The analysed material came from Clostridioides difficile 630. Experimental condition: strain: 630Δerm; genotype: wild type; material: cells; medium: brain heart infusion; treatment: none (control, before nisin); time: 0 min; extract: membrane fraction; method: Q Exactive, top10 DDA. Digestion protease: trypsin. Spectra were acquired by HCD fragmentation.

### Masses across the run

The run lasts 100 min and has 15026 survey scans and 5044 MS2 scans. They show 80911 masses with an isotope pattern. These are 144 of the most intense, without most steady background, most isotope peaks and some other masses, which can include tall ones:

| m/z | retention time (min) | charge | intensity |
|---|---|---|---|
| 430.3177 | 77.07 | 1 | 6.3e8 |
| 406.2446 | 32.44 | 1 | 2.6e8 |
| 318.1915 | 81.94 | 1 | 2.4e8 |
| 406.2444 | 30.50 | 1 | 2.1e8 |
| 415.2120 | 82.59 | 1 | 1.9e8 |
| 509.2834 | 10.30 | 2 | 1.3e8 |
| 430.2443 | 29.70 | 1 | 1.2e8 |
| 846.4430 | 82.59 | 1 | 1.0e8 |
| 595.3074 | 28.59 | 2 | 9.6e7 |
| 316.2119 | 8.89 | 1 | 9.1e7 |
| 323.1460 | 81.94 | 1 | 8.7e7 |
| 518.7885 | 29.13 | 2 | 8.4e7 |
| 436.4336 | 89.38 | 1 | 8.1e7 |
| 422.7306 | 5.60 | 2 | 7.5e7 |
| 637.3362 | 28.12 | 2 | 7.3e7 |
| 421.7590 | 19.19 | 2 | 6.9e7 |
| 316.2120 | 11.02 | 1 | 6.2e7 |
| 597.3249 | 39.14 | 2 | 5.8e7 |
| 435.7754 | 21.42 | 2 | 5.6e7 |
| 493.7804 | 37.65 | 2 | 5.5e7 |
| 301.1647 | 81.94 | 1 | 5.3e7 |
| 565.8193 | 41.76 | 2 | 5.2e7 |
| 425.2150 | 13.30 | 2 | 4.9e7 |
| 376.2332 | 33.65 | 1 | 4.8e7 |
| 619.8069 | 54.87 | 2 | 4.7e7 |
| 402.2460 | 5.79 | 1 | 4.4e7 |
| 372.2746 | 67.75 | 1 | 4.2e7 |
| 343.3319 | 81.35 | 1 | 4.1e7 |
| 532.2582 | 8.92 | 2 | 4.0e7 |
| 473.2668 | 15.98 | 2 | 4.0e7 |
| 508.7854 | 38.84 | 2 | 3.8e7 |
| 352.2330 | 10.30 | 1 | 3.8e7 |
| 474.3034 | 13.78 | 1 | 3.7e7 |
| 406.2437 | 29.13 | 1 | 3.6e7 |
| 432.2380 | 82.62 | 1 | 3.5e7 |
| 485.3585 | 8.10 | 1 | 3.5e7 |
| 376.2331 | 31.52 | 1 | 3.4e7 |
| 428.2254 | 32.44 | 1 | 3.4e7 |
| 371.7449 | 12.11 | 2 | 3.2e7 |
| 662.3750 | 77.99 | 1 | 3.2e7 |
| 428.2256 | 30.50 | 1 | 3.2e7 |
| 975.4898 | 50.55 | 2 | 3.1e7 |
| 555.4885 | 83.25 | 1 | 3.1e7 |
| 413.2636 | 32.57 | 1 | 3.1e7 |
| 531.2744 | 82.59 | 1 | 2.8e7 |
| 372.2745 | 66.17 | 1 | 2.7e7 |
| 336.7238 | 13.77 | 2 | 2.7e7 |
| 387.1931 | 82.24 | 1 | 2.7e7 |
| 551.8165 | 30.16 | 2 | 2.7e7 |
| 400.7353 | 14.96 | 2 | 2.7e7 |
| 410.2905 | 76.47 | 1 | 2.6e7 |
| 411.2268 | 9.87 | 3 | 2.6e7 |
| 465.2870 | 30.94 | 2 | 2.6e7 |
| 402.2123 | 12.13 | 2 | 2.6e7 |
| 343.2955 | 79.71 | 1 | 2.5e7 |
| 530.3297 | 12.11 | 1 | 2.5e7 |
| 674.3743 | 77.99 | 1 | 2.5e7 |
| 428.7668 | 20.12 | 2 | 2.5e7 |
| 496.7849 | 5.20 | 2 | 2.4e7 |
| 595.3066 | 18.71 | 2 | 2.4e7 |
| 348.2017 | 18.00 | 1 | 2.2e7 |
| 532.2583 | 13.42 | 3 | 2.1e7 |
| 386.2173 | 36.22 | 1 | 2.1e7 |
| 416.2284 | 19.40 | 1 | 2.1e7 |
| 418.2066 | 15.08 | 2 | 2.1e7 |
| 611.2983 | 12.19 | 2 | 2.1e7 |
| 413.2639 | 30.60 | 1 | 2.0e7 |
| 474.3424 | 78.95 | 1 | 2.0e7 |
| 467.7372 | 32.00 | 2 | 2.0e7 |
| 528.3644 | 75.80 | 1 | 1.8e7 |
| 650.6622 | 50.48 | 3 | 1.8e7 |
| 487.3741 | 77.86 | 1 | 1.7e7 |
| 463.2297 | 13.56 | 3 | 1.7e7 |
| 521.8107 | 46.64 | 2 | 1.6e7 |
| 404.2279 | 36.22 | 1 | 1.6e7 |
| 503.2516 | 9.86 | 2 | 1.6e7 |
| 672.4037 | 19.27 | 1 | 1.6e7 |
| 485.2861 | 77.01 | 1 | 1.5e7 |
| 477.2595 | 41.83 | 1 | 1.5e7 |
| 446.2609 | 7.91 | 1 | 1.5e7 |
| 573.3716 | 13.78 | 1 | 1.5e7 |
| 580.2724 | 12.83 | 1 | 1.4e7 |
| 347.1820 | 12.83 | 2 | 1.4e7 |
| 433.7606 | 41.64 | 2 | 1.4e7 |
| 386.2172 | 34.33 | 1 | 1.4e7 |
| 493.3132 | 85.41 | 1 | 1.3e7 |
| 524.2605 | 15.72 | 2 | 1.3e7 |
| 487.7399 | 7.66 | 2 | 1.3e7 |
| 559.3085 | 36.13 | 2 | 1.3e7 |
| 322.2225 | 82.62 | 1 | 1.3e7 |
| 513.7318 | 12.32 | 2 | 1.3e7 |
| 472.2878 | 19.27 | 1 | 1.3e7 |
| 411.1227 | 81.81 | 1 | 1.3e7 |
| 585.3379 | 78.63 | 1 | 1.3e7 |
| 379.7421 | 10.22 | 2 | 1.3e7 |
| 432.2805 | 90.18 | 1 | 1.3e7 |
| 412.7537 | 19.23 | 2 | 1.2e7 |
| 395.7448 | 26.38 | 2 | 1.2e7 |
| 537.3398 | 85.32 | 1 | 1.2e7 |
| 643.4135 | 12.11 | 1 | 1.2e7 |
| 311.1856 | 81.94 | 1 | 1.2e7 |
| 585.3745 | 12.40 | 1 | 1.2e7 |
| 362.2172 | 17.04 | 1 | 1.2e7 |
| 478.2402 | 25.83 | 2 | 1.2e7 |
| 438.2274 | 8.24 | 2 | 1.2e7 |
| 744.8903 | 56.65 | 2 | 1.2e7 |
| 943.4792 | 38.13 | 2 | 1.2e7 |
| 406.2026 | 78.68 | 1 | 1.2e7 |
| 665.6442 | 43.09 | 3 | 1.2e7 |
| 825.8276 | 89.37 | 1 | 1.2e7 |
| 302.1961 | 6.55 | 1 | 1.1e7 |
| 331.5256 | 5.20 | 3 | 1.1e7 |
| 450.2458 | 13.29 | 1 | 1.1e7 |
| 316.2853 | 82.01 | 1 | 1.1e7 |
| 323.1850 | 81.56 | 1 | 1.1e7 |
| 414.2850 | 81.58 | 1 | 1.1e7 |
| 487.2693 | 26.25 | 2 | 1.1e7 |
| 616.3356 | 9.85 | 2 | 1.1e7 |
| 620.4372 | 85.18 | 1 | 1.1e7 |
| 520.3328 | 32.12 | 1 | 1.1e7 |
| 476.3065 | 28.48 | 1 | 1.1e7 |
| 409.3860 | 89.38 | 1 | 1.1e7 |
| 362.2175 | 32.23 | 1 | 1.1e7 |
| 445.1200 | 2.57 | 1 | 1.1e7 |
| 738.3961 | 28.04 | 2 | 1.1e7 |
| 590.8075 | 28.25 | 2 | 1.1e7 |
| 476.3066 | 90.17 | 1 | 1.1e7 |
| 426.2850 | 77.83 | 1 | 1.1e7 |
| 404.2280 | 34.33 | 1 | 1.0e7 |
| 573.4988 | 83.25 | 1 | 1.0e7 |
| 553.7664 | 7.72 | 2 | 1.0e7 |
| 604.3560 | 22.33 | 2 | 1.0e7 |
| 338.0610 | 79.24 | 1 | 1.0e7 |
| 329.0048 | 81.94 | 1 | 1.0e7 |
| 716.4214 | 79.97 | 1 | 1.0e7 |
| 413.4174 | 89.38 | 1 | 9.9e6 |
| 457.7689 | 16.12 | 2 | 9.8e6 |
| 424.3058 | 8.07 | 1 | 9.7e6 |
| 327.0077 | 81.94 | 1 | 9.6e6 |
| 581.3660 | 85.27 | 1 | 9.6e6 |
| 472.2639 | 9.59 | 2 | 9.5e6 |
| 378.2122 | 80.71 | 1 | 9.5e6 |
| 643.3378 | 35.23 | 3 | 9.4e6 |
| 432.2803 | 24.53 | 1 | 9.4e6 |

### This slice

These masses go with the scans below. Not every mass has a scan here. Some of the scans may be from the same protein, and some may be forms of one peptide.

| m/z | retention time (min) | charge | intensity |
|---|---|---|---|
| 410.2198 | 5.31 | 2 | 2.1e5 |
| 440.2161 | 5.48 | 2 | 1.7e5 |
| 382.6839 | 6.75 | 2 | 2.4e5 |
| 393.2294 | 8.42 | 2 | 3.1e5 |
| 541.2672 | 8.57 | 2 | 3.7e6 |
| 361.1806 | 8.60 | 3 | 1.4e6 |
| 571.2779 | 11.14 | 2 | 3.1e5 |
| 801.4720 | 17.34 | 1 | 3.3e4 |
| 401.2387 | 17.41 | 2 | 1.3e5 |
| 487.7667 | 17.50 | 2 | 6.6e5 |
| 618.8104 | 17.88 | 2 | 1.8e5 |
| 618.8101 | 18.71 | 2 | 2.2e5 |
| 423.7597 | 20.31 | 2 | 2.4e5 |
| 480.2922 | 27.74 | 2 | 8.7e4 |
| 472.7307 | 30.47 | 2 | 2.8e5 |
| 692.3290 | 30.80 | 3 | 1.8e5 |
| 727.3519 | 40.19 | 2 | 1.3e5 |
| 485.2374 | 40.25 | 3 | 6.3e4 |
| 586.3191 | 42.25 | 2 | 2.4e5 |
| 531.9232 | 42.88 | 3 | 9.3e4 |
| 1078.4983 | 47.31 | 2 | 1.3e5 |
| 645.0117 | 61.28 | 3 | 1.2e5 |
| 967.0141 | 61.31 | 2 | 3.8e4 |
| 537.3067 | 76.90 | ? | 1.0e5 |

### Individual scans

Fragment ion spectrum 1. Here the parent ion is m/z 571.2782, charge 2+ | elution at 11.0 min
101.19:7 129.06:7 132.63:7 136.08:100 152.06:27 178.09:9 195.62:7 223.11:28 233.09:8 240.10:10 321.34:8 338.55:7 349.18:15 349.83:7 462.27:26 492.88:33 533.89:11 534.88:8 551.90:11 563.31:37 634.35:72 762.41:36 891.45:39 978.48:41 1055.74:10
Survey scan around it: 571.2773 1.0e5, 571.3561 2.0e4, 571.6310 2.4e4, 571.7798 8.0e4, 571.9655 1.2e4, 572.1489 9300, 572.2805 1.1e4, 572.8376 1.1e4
Candidates, best first: {"YSEQATLSSR": 0.99}
From: Ca++-chelating serine protease,SCP-like extracellular domain protein (CD630_14430, Q18BW2)
Explained peaks: imm(Y) 136.08 | a2 223.11 | b2-H2O 233.09 | y3 349.18 | y4 462.27 | y5 563.31 | y6 634.35 | y7 762.41 | y8 891.45 | y9 978.48

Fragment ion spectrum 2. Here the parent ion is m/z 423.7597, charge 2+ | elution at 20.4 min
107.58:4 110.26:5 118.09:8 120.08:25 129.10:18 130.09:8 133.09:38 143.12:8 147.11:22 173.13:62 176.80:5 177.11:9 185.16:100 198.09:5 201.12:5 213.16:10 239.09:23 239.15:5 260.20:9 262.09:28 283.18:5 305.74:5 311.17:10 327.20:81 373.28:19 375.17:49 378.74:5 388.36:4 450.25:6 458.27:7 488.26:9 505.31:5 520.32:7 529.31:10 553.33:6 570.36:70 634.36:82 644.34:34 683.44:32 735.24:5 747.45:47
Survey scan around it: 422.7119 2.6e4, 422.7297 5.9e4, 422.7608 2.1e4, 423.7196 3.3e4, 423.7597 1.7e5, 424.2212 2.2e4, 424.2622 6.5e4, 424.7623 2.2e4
Candidates, best first: {"VINM[+15.9949]LLK": 0.99}
From: Cardiolipin synthase (cls, Q18CT1)
Explained peaks: y1-H2O 129.10 | y1-NH3 130.09 | y1 147.11 | a2 185.16 | b2 213.16 | y2 260.20 | NM[+15.9949] internal 262.09 | b3 327.20 | y3 373.28 | INM[+15.9949] internal 375.17 | INM[+15.9949]L internal 488.26 | y4 520.32 | y5-CH4SO 570.36 | y5 634.36 | y6-CH4SO 683.44 | y6 747.45

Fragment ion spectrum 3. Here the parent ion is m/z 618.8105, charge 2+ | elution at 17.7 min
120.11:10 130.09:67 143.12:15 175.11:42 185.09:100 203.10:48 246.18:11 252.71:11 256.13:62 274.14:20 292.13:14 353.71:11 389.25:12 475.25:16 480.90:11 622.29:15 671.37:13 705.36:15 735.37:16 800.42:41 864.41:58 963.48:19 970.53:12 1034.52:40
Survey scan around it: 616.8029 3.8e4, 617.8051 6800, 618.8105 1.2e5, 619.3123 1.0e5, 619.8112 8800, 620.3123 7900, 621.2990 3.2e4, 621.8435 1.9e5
Candidates, best first: {"TTAVEIM[+15.9949]NDVK": 0.99}
From: Cysteine synthase (cysK, Q186F0)
Explained peaks: y1-NH3 130.09 | a2 175.11 | b2-H2O 185.09 | b2 203.10 | y2 246.18 | b3-H2O 256.13 | b3 274.14 | y4 475.25 | y5 622.29 | y6-CH4SO 671.37 | y6 735.37 | y7-CH4SO 800.42 | y7 864.41 | y8 963.48 | y9 1034.52

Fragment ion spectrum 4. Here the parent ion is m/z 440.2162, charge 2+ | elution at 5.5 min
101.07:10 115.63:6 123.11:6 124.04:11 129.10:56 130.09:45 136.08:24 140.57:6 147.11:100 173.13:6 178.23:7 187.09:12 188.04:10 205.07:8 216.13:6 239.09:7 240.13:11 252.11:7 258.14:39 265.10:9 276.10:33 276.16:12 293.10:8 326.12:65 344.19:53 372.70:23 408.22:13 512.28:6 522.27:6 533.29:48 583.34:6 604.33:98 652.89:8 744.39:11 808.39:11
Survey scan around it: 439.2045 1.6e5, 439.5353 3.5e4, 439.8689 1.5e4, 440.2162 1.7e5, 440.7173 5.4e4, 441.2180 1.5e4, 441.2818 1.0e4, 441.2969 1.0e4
Candidates, best first: {"AGM[+15.9949]AGSIEK": 0.99}
From: Cysteine synthase (cysK, Q186F0)
Explained peaks: a2 101.07 | y1-H2O 129.10 | y1-NH3 130.09 | y1 147.11 | GM[+15.9949] internal 205.07 | y2-H2O 258.14 | b3 276.10 | y2 276.16 | precursor-CH4SO 2+ 408.22 | y5 533.29 | y6 604.33 | y8-CH4SO 744.39 | y8 808.39

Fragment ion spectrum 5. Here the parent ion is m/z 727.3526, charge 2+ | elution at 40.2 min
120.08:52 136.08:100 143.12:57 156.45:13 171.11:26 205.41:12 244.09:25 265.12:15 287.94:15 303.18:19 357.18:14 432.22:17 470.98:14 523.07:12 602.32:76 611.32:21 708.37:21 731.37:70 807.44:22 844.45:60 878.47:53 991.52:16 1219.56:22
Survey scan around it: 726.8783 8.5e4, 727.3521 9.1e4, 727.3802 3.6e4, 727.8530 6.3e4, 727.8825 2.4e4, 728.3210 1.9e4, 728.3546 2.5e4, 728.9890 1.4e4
Candidates, best first: {"AVYEM[+15.9949]LEGLEQR": 0.99}
From: Cysteine synthase (cysK, Q186F0)
Explained peaks: imm(Y) 136.08 | a2 143.12 | b2 171.11 | y2 303.18 | y6-H2O 2+ 357.18 | y3 432.22 | y5 602.32 | y6 731.37 | y7 844.45

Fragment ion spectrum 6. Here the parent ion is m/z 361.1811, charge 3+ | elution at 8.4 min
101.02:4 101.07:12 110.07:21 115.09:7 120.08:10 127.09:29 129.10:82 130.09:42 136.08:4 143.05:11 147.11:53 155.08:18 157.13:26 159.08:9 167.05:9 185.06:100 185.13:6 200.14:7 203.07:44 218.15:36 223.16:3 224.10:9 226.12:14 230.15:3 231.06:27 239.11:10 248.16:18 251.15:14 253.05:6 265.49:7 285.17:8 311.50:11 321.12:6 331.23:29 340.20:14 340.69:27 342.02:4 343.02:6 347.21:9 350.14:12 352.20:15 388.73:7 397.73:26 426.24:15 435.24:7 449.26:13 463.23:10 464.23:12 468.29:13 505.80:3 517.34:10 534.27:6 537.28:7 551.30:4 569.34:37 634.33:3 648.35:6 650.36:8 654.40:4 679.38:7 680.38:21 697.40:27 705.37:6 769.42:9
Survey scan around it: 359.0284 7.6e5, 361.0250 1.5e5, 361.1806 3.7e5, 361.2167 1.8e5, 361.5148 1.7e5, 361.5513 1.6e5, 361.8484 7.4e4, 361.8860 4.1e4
Candidates, best first: {"DDGPQTHLAK": 0.99}
From: Phospho-N-acetylmuramoyl-pentapeptide-transferase (mraY, Q182Y8)
Explained peaks: imm(Q) 101.07 | imm(H) 110.07 | GP-CO internal 127.09 | y1-H2O 129.10 | y1-NH3 130.09 | y1 147.11 | GP internal 155.08 | LA-CO internal 157.13 | LA internal 185.13 | y2-H2O 200.14 | a2 203.07 | y2 218.15 | HL-CO internal 223.16 | PQ internal 226.12 | b2 231.06 | TH internal 239.11 | HL internal 251.15 | y7 3+ 265.49 | y5 2+ 285.17 | y3 331.23 | y6-H2O 2+ 340.20 | y6-NH3 2+ 340.69 | THL internal 352.20 | y7-H2O 2+ 388.73 | y7 2+ 397.73 | y8 2+ 426.24 | PQTH internal 464.23 | y4 468.29 | y5 569.34 | PQTHLA internal 648.35 | y6-H2O 679.38 | y6-NH3 680.38 | y6 697.40

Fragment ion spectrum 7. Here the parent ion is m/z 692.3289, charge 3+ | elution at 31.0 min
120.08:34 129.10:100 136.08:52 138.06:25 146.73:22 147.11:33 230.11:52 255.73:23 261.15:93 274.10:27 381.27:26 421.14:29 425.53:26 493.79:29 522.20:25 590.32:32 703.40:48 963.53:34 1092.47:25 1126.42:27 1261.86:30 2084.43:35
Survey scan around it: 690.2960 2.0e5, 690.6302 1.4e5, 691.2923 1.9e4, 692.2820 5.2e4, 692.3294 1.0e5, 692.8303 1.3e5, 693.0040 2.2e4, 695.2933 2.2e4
Candidates, best first: no reliable match

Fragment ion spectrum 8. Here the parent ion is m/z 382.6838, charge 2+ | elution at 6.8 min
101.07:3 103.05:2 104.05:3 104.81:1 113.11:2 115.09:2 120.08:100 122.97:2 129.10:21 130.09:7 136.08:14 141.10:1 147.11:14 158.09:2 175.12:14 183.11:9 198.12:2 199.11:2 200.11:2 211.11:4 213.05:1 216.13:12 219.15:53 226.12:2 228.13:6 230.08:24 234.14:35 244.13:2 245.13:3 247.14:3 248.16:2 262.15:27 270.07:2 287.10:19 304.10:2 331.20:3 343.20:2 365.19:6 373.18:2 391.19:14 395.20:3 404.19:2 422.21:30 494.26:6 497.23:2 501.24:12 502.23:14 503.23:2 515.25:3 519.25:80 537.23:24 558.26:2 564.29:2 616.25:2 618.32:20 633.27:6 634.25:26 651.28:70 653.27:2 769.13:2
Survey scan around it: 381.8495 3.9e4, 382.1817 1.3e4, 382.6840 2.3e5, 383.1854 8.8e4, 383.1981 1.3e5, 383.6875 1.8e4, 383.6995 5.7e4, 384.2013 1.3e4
Candidates, best first: {"INDGMSK": 0.99}
From: Sodium:dicarboxylate symporter family protein (CD630_26930, Q183C8)
Explained peaks: imm(M) 104.05 | y1-H2O 129.10 | y1-NH3 130.09 | y1 147.11 | b2-NH3 211.11 | y2-H2O 216.13 | b2 228.13 | y2 234.14 | NDG internal 287.10 | DGM internal 304.10 | y3 365.19 | y4-H2O 404.19 | y4 422.21 | y5 537.23 | y6-H2O 633.27 | y6-NH3 634.25 | y6 651.28

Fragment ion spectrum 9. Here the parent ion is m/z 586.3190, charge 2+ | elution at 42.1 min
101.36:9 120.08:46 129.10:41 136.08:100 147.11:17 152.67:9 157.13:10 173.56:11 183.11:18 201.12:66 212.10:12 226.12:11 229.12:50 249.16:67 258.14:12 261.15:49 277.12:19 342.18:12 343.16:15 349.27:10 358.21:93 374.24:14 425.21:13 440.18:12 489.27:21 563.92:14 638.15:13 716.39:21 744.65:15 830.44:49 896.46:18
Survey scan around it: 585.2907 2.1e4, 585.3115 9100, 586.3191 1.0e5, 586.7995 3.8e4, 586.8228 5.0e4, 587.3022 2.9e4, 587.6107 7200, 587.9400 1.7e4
Candidates, best first: {"LDLNNLDINK": 0.99}
From: Mechanosensitive ion channel protein,MscS family (CD630_16210, Q186H6)
Explained peaks: y1-H2O 129.10 | y1 147.11 | a2 201.12 | b2 229.12 | y2 261.15 | LNN internal 342.18 | DLN internal 343.16 | y3 374.24 | y4 489.27 | y6 716.39 | y7 830.44

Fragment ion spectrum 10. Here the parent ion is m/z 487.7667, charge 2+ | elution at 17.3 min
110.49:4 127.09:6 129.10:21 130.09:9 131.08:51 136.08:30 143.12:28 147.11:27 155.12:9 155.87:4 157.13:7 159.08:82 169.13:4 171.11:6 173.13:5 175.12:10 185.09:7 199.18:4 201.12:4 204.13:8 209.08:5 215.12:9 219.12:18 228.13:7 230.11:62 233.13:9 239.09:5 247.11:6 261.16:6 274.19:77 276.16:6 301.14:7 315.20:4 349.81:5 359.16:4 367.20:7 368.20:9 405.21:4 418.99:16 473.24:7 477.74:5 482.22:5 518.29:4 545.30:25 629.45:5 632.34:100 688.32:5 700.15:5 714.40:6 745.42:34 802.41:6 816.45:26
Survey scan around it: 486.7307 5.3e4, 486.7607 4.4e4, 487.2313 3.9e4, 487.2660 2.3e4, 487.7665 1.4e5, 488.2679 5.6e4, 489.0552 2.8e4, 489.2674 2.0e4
Candidates, best first: {"SAALSGVDVR": 0.99}
From: Cardiolipin synthase (cls, Q18CT1)
Explained peaks: a2 131.08 | b2 159.08 | LS-CO internal 173.13 | y1 175.12 | LS internal 201.12 | b3 230.11 | y2 274.19 | SGVD internal 359.16 | y5 545.30 | y6 632.34 | y7 745.42 | y8 816.45

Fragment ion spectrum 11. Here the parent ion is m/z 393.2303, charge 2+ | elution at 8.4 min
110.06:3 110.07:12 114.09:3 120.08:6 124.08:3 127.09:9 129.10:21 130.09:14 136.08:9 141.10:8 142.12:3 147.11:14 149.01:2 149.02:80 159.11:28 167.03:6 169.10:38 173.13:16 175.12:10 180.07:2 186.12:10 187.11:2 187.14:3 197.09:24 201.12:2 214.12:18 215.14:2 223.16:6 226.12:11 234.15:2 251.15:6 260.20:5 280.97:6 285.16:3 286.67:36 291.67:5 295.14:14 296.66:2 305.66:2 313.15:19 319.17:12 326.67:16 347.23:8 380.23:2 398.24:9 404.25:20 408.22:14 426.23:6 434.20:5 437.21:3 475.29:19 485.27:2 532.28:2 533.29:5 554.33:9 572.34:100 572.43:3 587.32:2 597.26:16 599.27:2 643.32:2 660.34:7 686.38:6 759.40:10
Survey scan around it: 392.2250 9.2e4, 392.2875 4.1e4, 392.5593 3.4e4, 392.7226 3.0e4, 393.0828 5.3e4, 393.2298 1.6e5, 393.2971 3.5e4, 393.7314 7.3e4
Candidates, best first: {"VNPAGSIK": 0.99}
From: Cysteine synthase (cysK, Q186F0)
Explained peaks: y1-H2O 129.10 | y1-NH3 130.09 | y1 147.11 | a2 186.12 | b2-NH3 197.09 | b2 214.12 | PAG internal 226.12 | y2 260.20 | y6 2+ 286.67 | PAGS internal 313.15 | y3 347.23 | y4 404.25 | PAGSI internal 426.23 | y5 475.29 | y6-H2O 554.33 | y6 572.34 | y7 686.38

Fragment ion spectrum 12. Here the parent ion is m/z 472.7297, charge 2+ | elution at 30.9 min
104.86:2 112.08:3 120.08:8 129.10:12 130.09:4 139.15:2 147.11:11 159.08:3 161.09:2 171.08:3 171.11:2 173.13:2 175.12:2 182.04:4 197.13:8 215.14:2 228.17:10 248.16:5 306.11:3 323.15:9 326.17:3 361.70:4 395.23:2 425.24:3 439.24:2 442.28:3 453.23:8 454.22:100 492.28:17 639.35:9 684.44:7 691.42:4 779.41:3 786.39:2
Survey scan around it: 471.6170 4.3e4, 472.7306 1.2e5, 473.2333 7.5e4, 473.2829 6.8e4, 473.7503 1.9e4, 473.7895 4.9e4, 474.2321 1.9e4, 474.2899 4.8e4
Candidates, best first: {"TGM[+15.9949]FPFTK": 0.99}
From: Cardiolipin synthase (cls, Q18CT1)
Explained peaks: imm(F) 120.08 | y1-H2O 129.10 | y1-NH3 130.09 | y1 147.11 | b2 159.08 | y2 248.16 | b3 306.11 | y3 395.23 | y4 492.28 | y5 639.35 | y7-CH4SO 779.41 | y6 786.39

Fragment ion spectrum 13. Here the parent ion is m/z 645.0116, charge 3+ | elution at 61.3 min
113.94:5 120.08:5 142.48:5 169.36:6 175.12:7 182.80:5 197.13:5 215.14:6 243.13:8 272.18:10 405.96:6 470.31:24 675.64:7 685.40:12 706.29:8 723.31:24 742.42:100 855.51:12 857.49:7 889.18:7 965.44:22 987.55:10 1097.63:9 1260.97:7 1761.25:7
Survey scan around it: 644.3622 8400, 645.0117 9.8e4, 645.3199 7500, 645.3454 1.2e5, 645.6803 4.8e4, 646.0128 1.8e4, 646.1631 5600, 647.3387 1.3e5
Candidates, best first: {"M[+15.9949]LYNNALELIGNTPVVR": 0.99}
From: Cysteine synthase (cysK, Q186F0)
Explained peaks: y1 175.12 | b2-CH4SO 197.13 | LE-CO internal 215.14 | LE internal 243.13 | y4 470.31 | y6 685.40 | b6-NH3 706.29 | b6 723.31 | y7 742.42 | y8 855.51 | b8 965.44 | y10 1097.63

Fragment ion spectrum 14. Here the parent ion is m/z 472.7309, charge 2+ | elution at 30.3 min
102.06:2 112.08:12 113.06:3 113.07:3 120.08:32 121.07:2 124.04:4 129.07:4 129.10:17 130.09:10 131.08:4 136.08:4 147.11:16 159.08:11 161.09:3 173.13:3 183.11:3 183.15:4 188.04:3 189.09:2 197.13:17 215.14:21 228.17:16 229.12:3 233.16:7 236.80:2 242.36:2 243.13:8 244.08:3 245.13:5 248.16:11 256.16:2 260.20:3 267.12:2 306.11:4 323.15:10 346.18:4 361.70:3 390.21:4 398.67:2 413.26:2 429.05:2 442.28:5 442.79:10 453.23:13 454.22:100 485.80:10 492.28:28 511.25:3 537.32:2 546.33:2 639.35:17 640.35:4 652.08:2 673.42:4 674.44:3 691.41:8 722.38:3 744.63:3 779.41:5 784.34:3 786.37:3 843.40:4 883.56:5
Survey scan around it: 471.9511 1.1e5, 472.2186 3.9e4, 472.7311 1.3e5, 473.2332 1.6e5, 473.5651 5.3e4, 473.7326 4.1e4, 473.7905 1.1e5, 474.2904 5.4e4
Same precursor as scan 12. Shared peaks include scan 12's b2, b3, y1, y2, y4, y5 and y6.
Candidates, best first: {"TGM[+15.9949]FPFTK": 0.99}
From: Cardiolipin synthase (cls, Q18CT1)
Explained peaks: imm(F) 120.08 | y1-H2O 129.10 | y1-NH3 130.09 | a2 131.08 | y1 147.11 | b2 159.08 | y2 248.16 | b3 306.11 | PFT internal 346.18 | y4 492.28 | y5 639.35 | y6-CH4SO 722.38 | y7-CH4SO 779.41 | y6 786.37 | y7 843.40

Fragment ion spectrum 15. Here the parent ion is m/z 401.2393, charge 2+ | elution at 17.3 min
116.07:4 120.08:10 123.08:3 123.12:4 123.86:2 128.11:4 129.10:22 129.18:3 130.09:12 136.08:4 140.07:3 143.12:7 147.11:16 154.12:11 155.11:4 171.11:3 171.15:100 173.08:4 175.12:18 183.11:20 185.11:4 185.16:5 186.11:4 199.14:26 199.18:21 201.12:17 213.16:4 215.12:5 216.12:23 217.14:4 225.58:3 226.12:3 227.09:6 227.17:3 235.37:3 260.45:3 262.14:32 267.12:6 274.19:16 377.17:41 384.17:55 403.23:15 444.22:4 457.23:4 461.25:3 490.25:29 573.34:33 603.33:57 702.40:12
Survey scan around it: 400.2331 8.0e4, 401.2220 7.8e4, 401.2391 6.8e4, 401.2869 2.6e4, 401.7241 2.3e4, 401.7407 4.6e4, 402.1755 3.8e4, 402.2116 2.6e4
Candidates, best first: {"VVIIDDK": 0.99}
From: Cardiolipin synthase (cls, Q18CT1)
Explained peaks: y1-H2O 129.10 | y1-NH3 130.09 | y1 147.11 | a2 171.15 | VI-CO internal 185.16 | b2 199.14 | II-CO internal 199.18 | VI internal 213.16 | II internal 227.17 | y2 262.14 | y3 377.17 | IIDD internal 457.23 | y4 490.25 | y5 603.33 | y6 702.40

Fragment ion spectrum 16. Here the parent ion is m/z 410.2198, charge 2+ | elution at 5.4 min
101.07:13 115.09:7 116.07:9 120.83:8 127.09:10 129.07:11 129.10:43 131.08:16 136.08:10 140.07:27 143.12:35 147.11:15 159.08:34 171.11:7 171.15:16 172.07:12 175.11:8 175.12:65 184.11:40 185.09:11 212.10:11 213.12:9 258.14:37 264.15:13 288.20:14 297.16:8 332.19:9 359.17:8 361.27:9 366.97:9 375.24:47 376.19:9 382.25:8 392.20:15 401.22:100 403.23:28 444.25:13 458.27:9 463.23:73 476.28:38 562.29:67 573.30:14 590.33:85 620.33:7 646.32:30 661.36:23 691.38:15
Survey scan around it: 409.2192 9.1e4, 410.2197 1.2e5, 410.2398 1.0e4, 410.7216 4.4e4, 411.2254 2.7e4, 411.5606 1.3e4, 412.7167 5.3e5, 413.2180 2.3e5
Candidates, best first: {"QTNTSIR": 0.99}
From: UbiA prenyltransferase (ubiA, Q18AI2)
Explained peaks: a1 101.07 | y1 175.12 | b2-H2O 212.10 | y2 288.20 | y3 375.24 | precursor-H2O 2+ 401.22 | y4-H2O 458.27 | y4 476.28 | y5-NH3 573.30 | y5 590.33 | y6 691.38

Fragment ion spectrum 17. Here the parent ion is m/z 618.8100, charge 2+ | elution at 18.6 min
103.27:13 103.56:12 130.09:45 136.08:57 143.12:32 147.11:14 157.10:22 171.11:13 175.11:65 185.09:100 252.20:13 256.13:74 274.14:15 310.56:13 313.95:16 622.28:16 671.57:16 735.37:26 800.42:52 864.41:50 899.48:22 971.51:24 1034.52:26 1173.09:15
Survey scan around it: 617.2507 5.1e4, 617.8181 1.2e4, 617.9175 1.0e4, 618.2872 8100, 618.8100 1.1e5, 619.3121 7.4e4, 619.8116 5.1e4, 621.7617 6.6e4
Same precursor as scan 3. Shared peaks include scan 3's b3, y5, y6, y7 and y9.
Candidates, best first: {"TTAVEIM[+15.9949]NDVK": 0.99}
From: Cysteine synthase (cysK, Q186F0)
Explained peaks: y1-NH3 130.09 | AV-CO internal 143.12 | y1 147.11 | AV internal 171.11 | a2 175.11 | b2-H2O 185.09 | b3-H2O 256.13 | b3 274.14 | y5 622.28 | y6 735.37 | y7-CH4SO 800.42 | y7 864.41 | y8-CH4SO 899.48 | y9 1034.52

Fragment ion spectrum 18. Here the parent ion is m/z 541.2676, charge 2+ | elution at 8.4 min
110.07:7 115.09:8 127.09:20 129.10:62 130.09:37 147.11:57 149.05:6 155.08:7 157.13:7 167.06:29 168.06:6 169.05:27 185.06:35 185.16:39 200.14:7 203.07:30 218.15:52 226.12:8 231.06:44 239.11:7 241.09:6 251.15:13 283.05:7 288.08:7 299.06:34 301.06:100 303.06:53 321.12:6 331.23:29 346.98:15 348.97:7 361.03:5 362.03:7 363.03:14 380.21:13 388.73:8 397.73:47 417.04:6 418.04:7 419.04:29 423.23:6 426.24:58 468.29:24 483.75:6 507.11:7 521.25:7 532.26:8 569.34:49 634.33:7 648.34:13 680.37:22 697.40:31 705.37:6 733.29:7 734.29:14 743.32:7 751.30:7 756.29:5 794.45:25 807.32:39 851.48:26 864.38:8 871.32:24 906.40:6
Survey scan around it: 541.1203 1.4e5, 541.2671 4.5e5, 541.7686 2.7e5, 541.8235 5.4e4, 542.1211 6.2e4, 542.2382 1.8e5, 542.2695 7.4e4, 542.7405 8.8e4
The same neutral mass as scan 6, in a different charge state and at about the same time. Shared peaks include that scan's y1, y2, y3, y4, y5, y6, y7 2+ and y8 2+.
Candidates, best first: {"DDGPQTHLAK": 0.99}
From: Phospho-N-acetylmuramoyl-pentapeptide-transferase (mraY, Q182Y8)
Explained peaks: imm(H) 110.07 | GP-CO internal 127.09 | y1-H2O 129.10 | y1-NH3 130.09 | y1 147.11 | GP internal 155.08 | y2-H2O 200.14 | a2 203.07 | y2 218.15 | PQ internal 226.12 | b2 231.06 | TH internal 239.11 | HL internal 251.15 | b3 288.08 | y3 331.23 | y7-H2O 2+ 388.73 | y7 2+ 397.73 | THLA internal 423.23 | y8 2+ 426.24 | y4 468.29 | y9 2+ 483.75 | precursor-H2O 2+ 532.26 | y5 569.34 | PQTHLA internal 648.34 | y6-NH3 680.37 | y6 697.40 | b7-H2O 733.29 | b7 751.30 | y7 794.45 | y8 851.48 | b8 864.38

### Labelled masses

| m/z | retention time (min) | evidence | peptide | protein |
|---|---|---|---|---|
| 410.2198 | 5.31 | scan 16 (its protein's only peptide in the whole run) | QTNTSIR | ubiA (rests on one peptide) |
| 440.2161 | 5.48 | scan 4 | AGM[+15.9949]AGSIEK | cysK |
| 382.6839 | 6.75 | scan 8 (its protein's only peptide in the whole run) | INDGMSK | Sodium:dicarboxylate symporter family protein (Q183C8) (rests on one peptide) |
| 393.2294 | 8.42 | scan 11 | VNPAGSIK | cysK |
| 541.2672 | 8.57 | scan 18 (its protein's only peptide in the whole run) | DDGPQTHLAK | mraY (rests on one peptide) |
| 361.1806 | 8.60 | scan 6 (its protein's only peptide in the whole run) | DDGPQTHLAK | mraY (rests on one peptide) |
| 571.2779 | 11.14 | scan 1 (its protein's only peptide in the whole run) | YSEQATLSSR | Ca++-chelating serine protease,SCP-like extracellular domain protein (Q18BW2) (rests on one peptide) |
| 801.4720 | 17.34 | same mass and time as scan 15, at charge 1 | VVIIDDK | cls |
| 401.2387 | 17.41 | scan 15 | VVIIDDK | cls |
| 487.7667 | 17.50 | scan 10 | SAALSGVDVR | cls |
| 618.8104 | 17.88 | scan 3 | TTAVEIM[+15.9949]NDVK | cysK |
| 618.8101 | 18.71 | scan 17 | TTAVEIM[+15.9949]NDVK | cysK |
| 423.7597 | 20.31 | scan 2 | VINM[+15.9949]LLK | cls |
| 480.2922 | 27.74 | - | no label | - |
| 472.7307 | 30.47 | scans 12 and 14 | TGM[+15.9949]FPFTK | cls |
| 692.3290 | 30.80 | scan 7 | no label | - |
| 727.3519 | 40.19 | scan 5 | AVYEM[+15.9949]LEGLEQR | cysK |
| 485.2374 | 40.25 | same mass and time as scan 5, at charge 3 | AVYEM[+15.9949]LEGLEQR | cysK |
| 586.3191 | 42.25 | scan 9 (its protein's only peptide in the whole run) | LDLNNLDINK | Mechanosensitive ion channel protein,MscS family (Q186H6) (rests on one peptide) |
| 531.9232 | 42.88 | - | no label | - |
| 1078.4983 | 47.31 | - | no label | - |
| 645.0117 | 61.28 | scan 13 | M[+15.9949]LYNNALELIGNTPVVR | cysK |
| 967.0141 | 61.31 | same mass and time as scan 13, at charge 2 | M[+15.9949]LYNNALELIGNTPVVR | cysK |
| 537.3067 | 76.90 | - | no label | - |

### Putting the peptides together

- Scans 2, 10, 12, 14 and 15: 4 peptides of Cardiolipin synthase (cls, Q18CT1). These scans cover residues 117-131, 366-375 and 417-423 of its 496 residues.
- Scans 3, 4, 5, 11, 13 and 17: 5 peptides of Cysteine synthase (cysK, Q186F0). These scans cover residues 1-17, 37-44, 47-58, 120-128 and 157-167 of its 302 residues.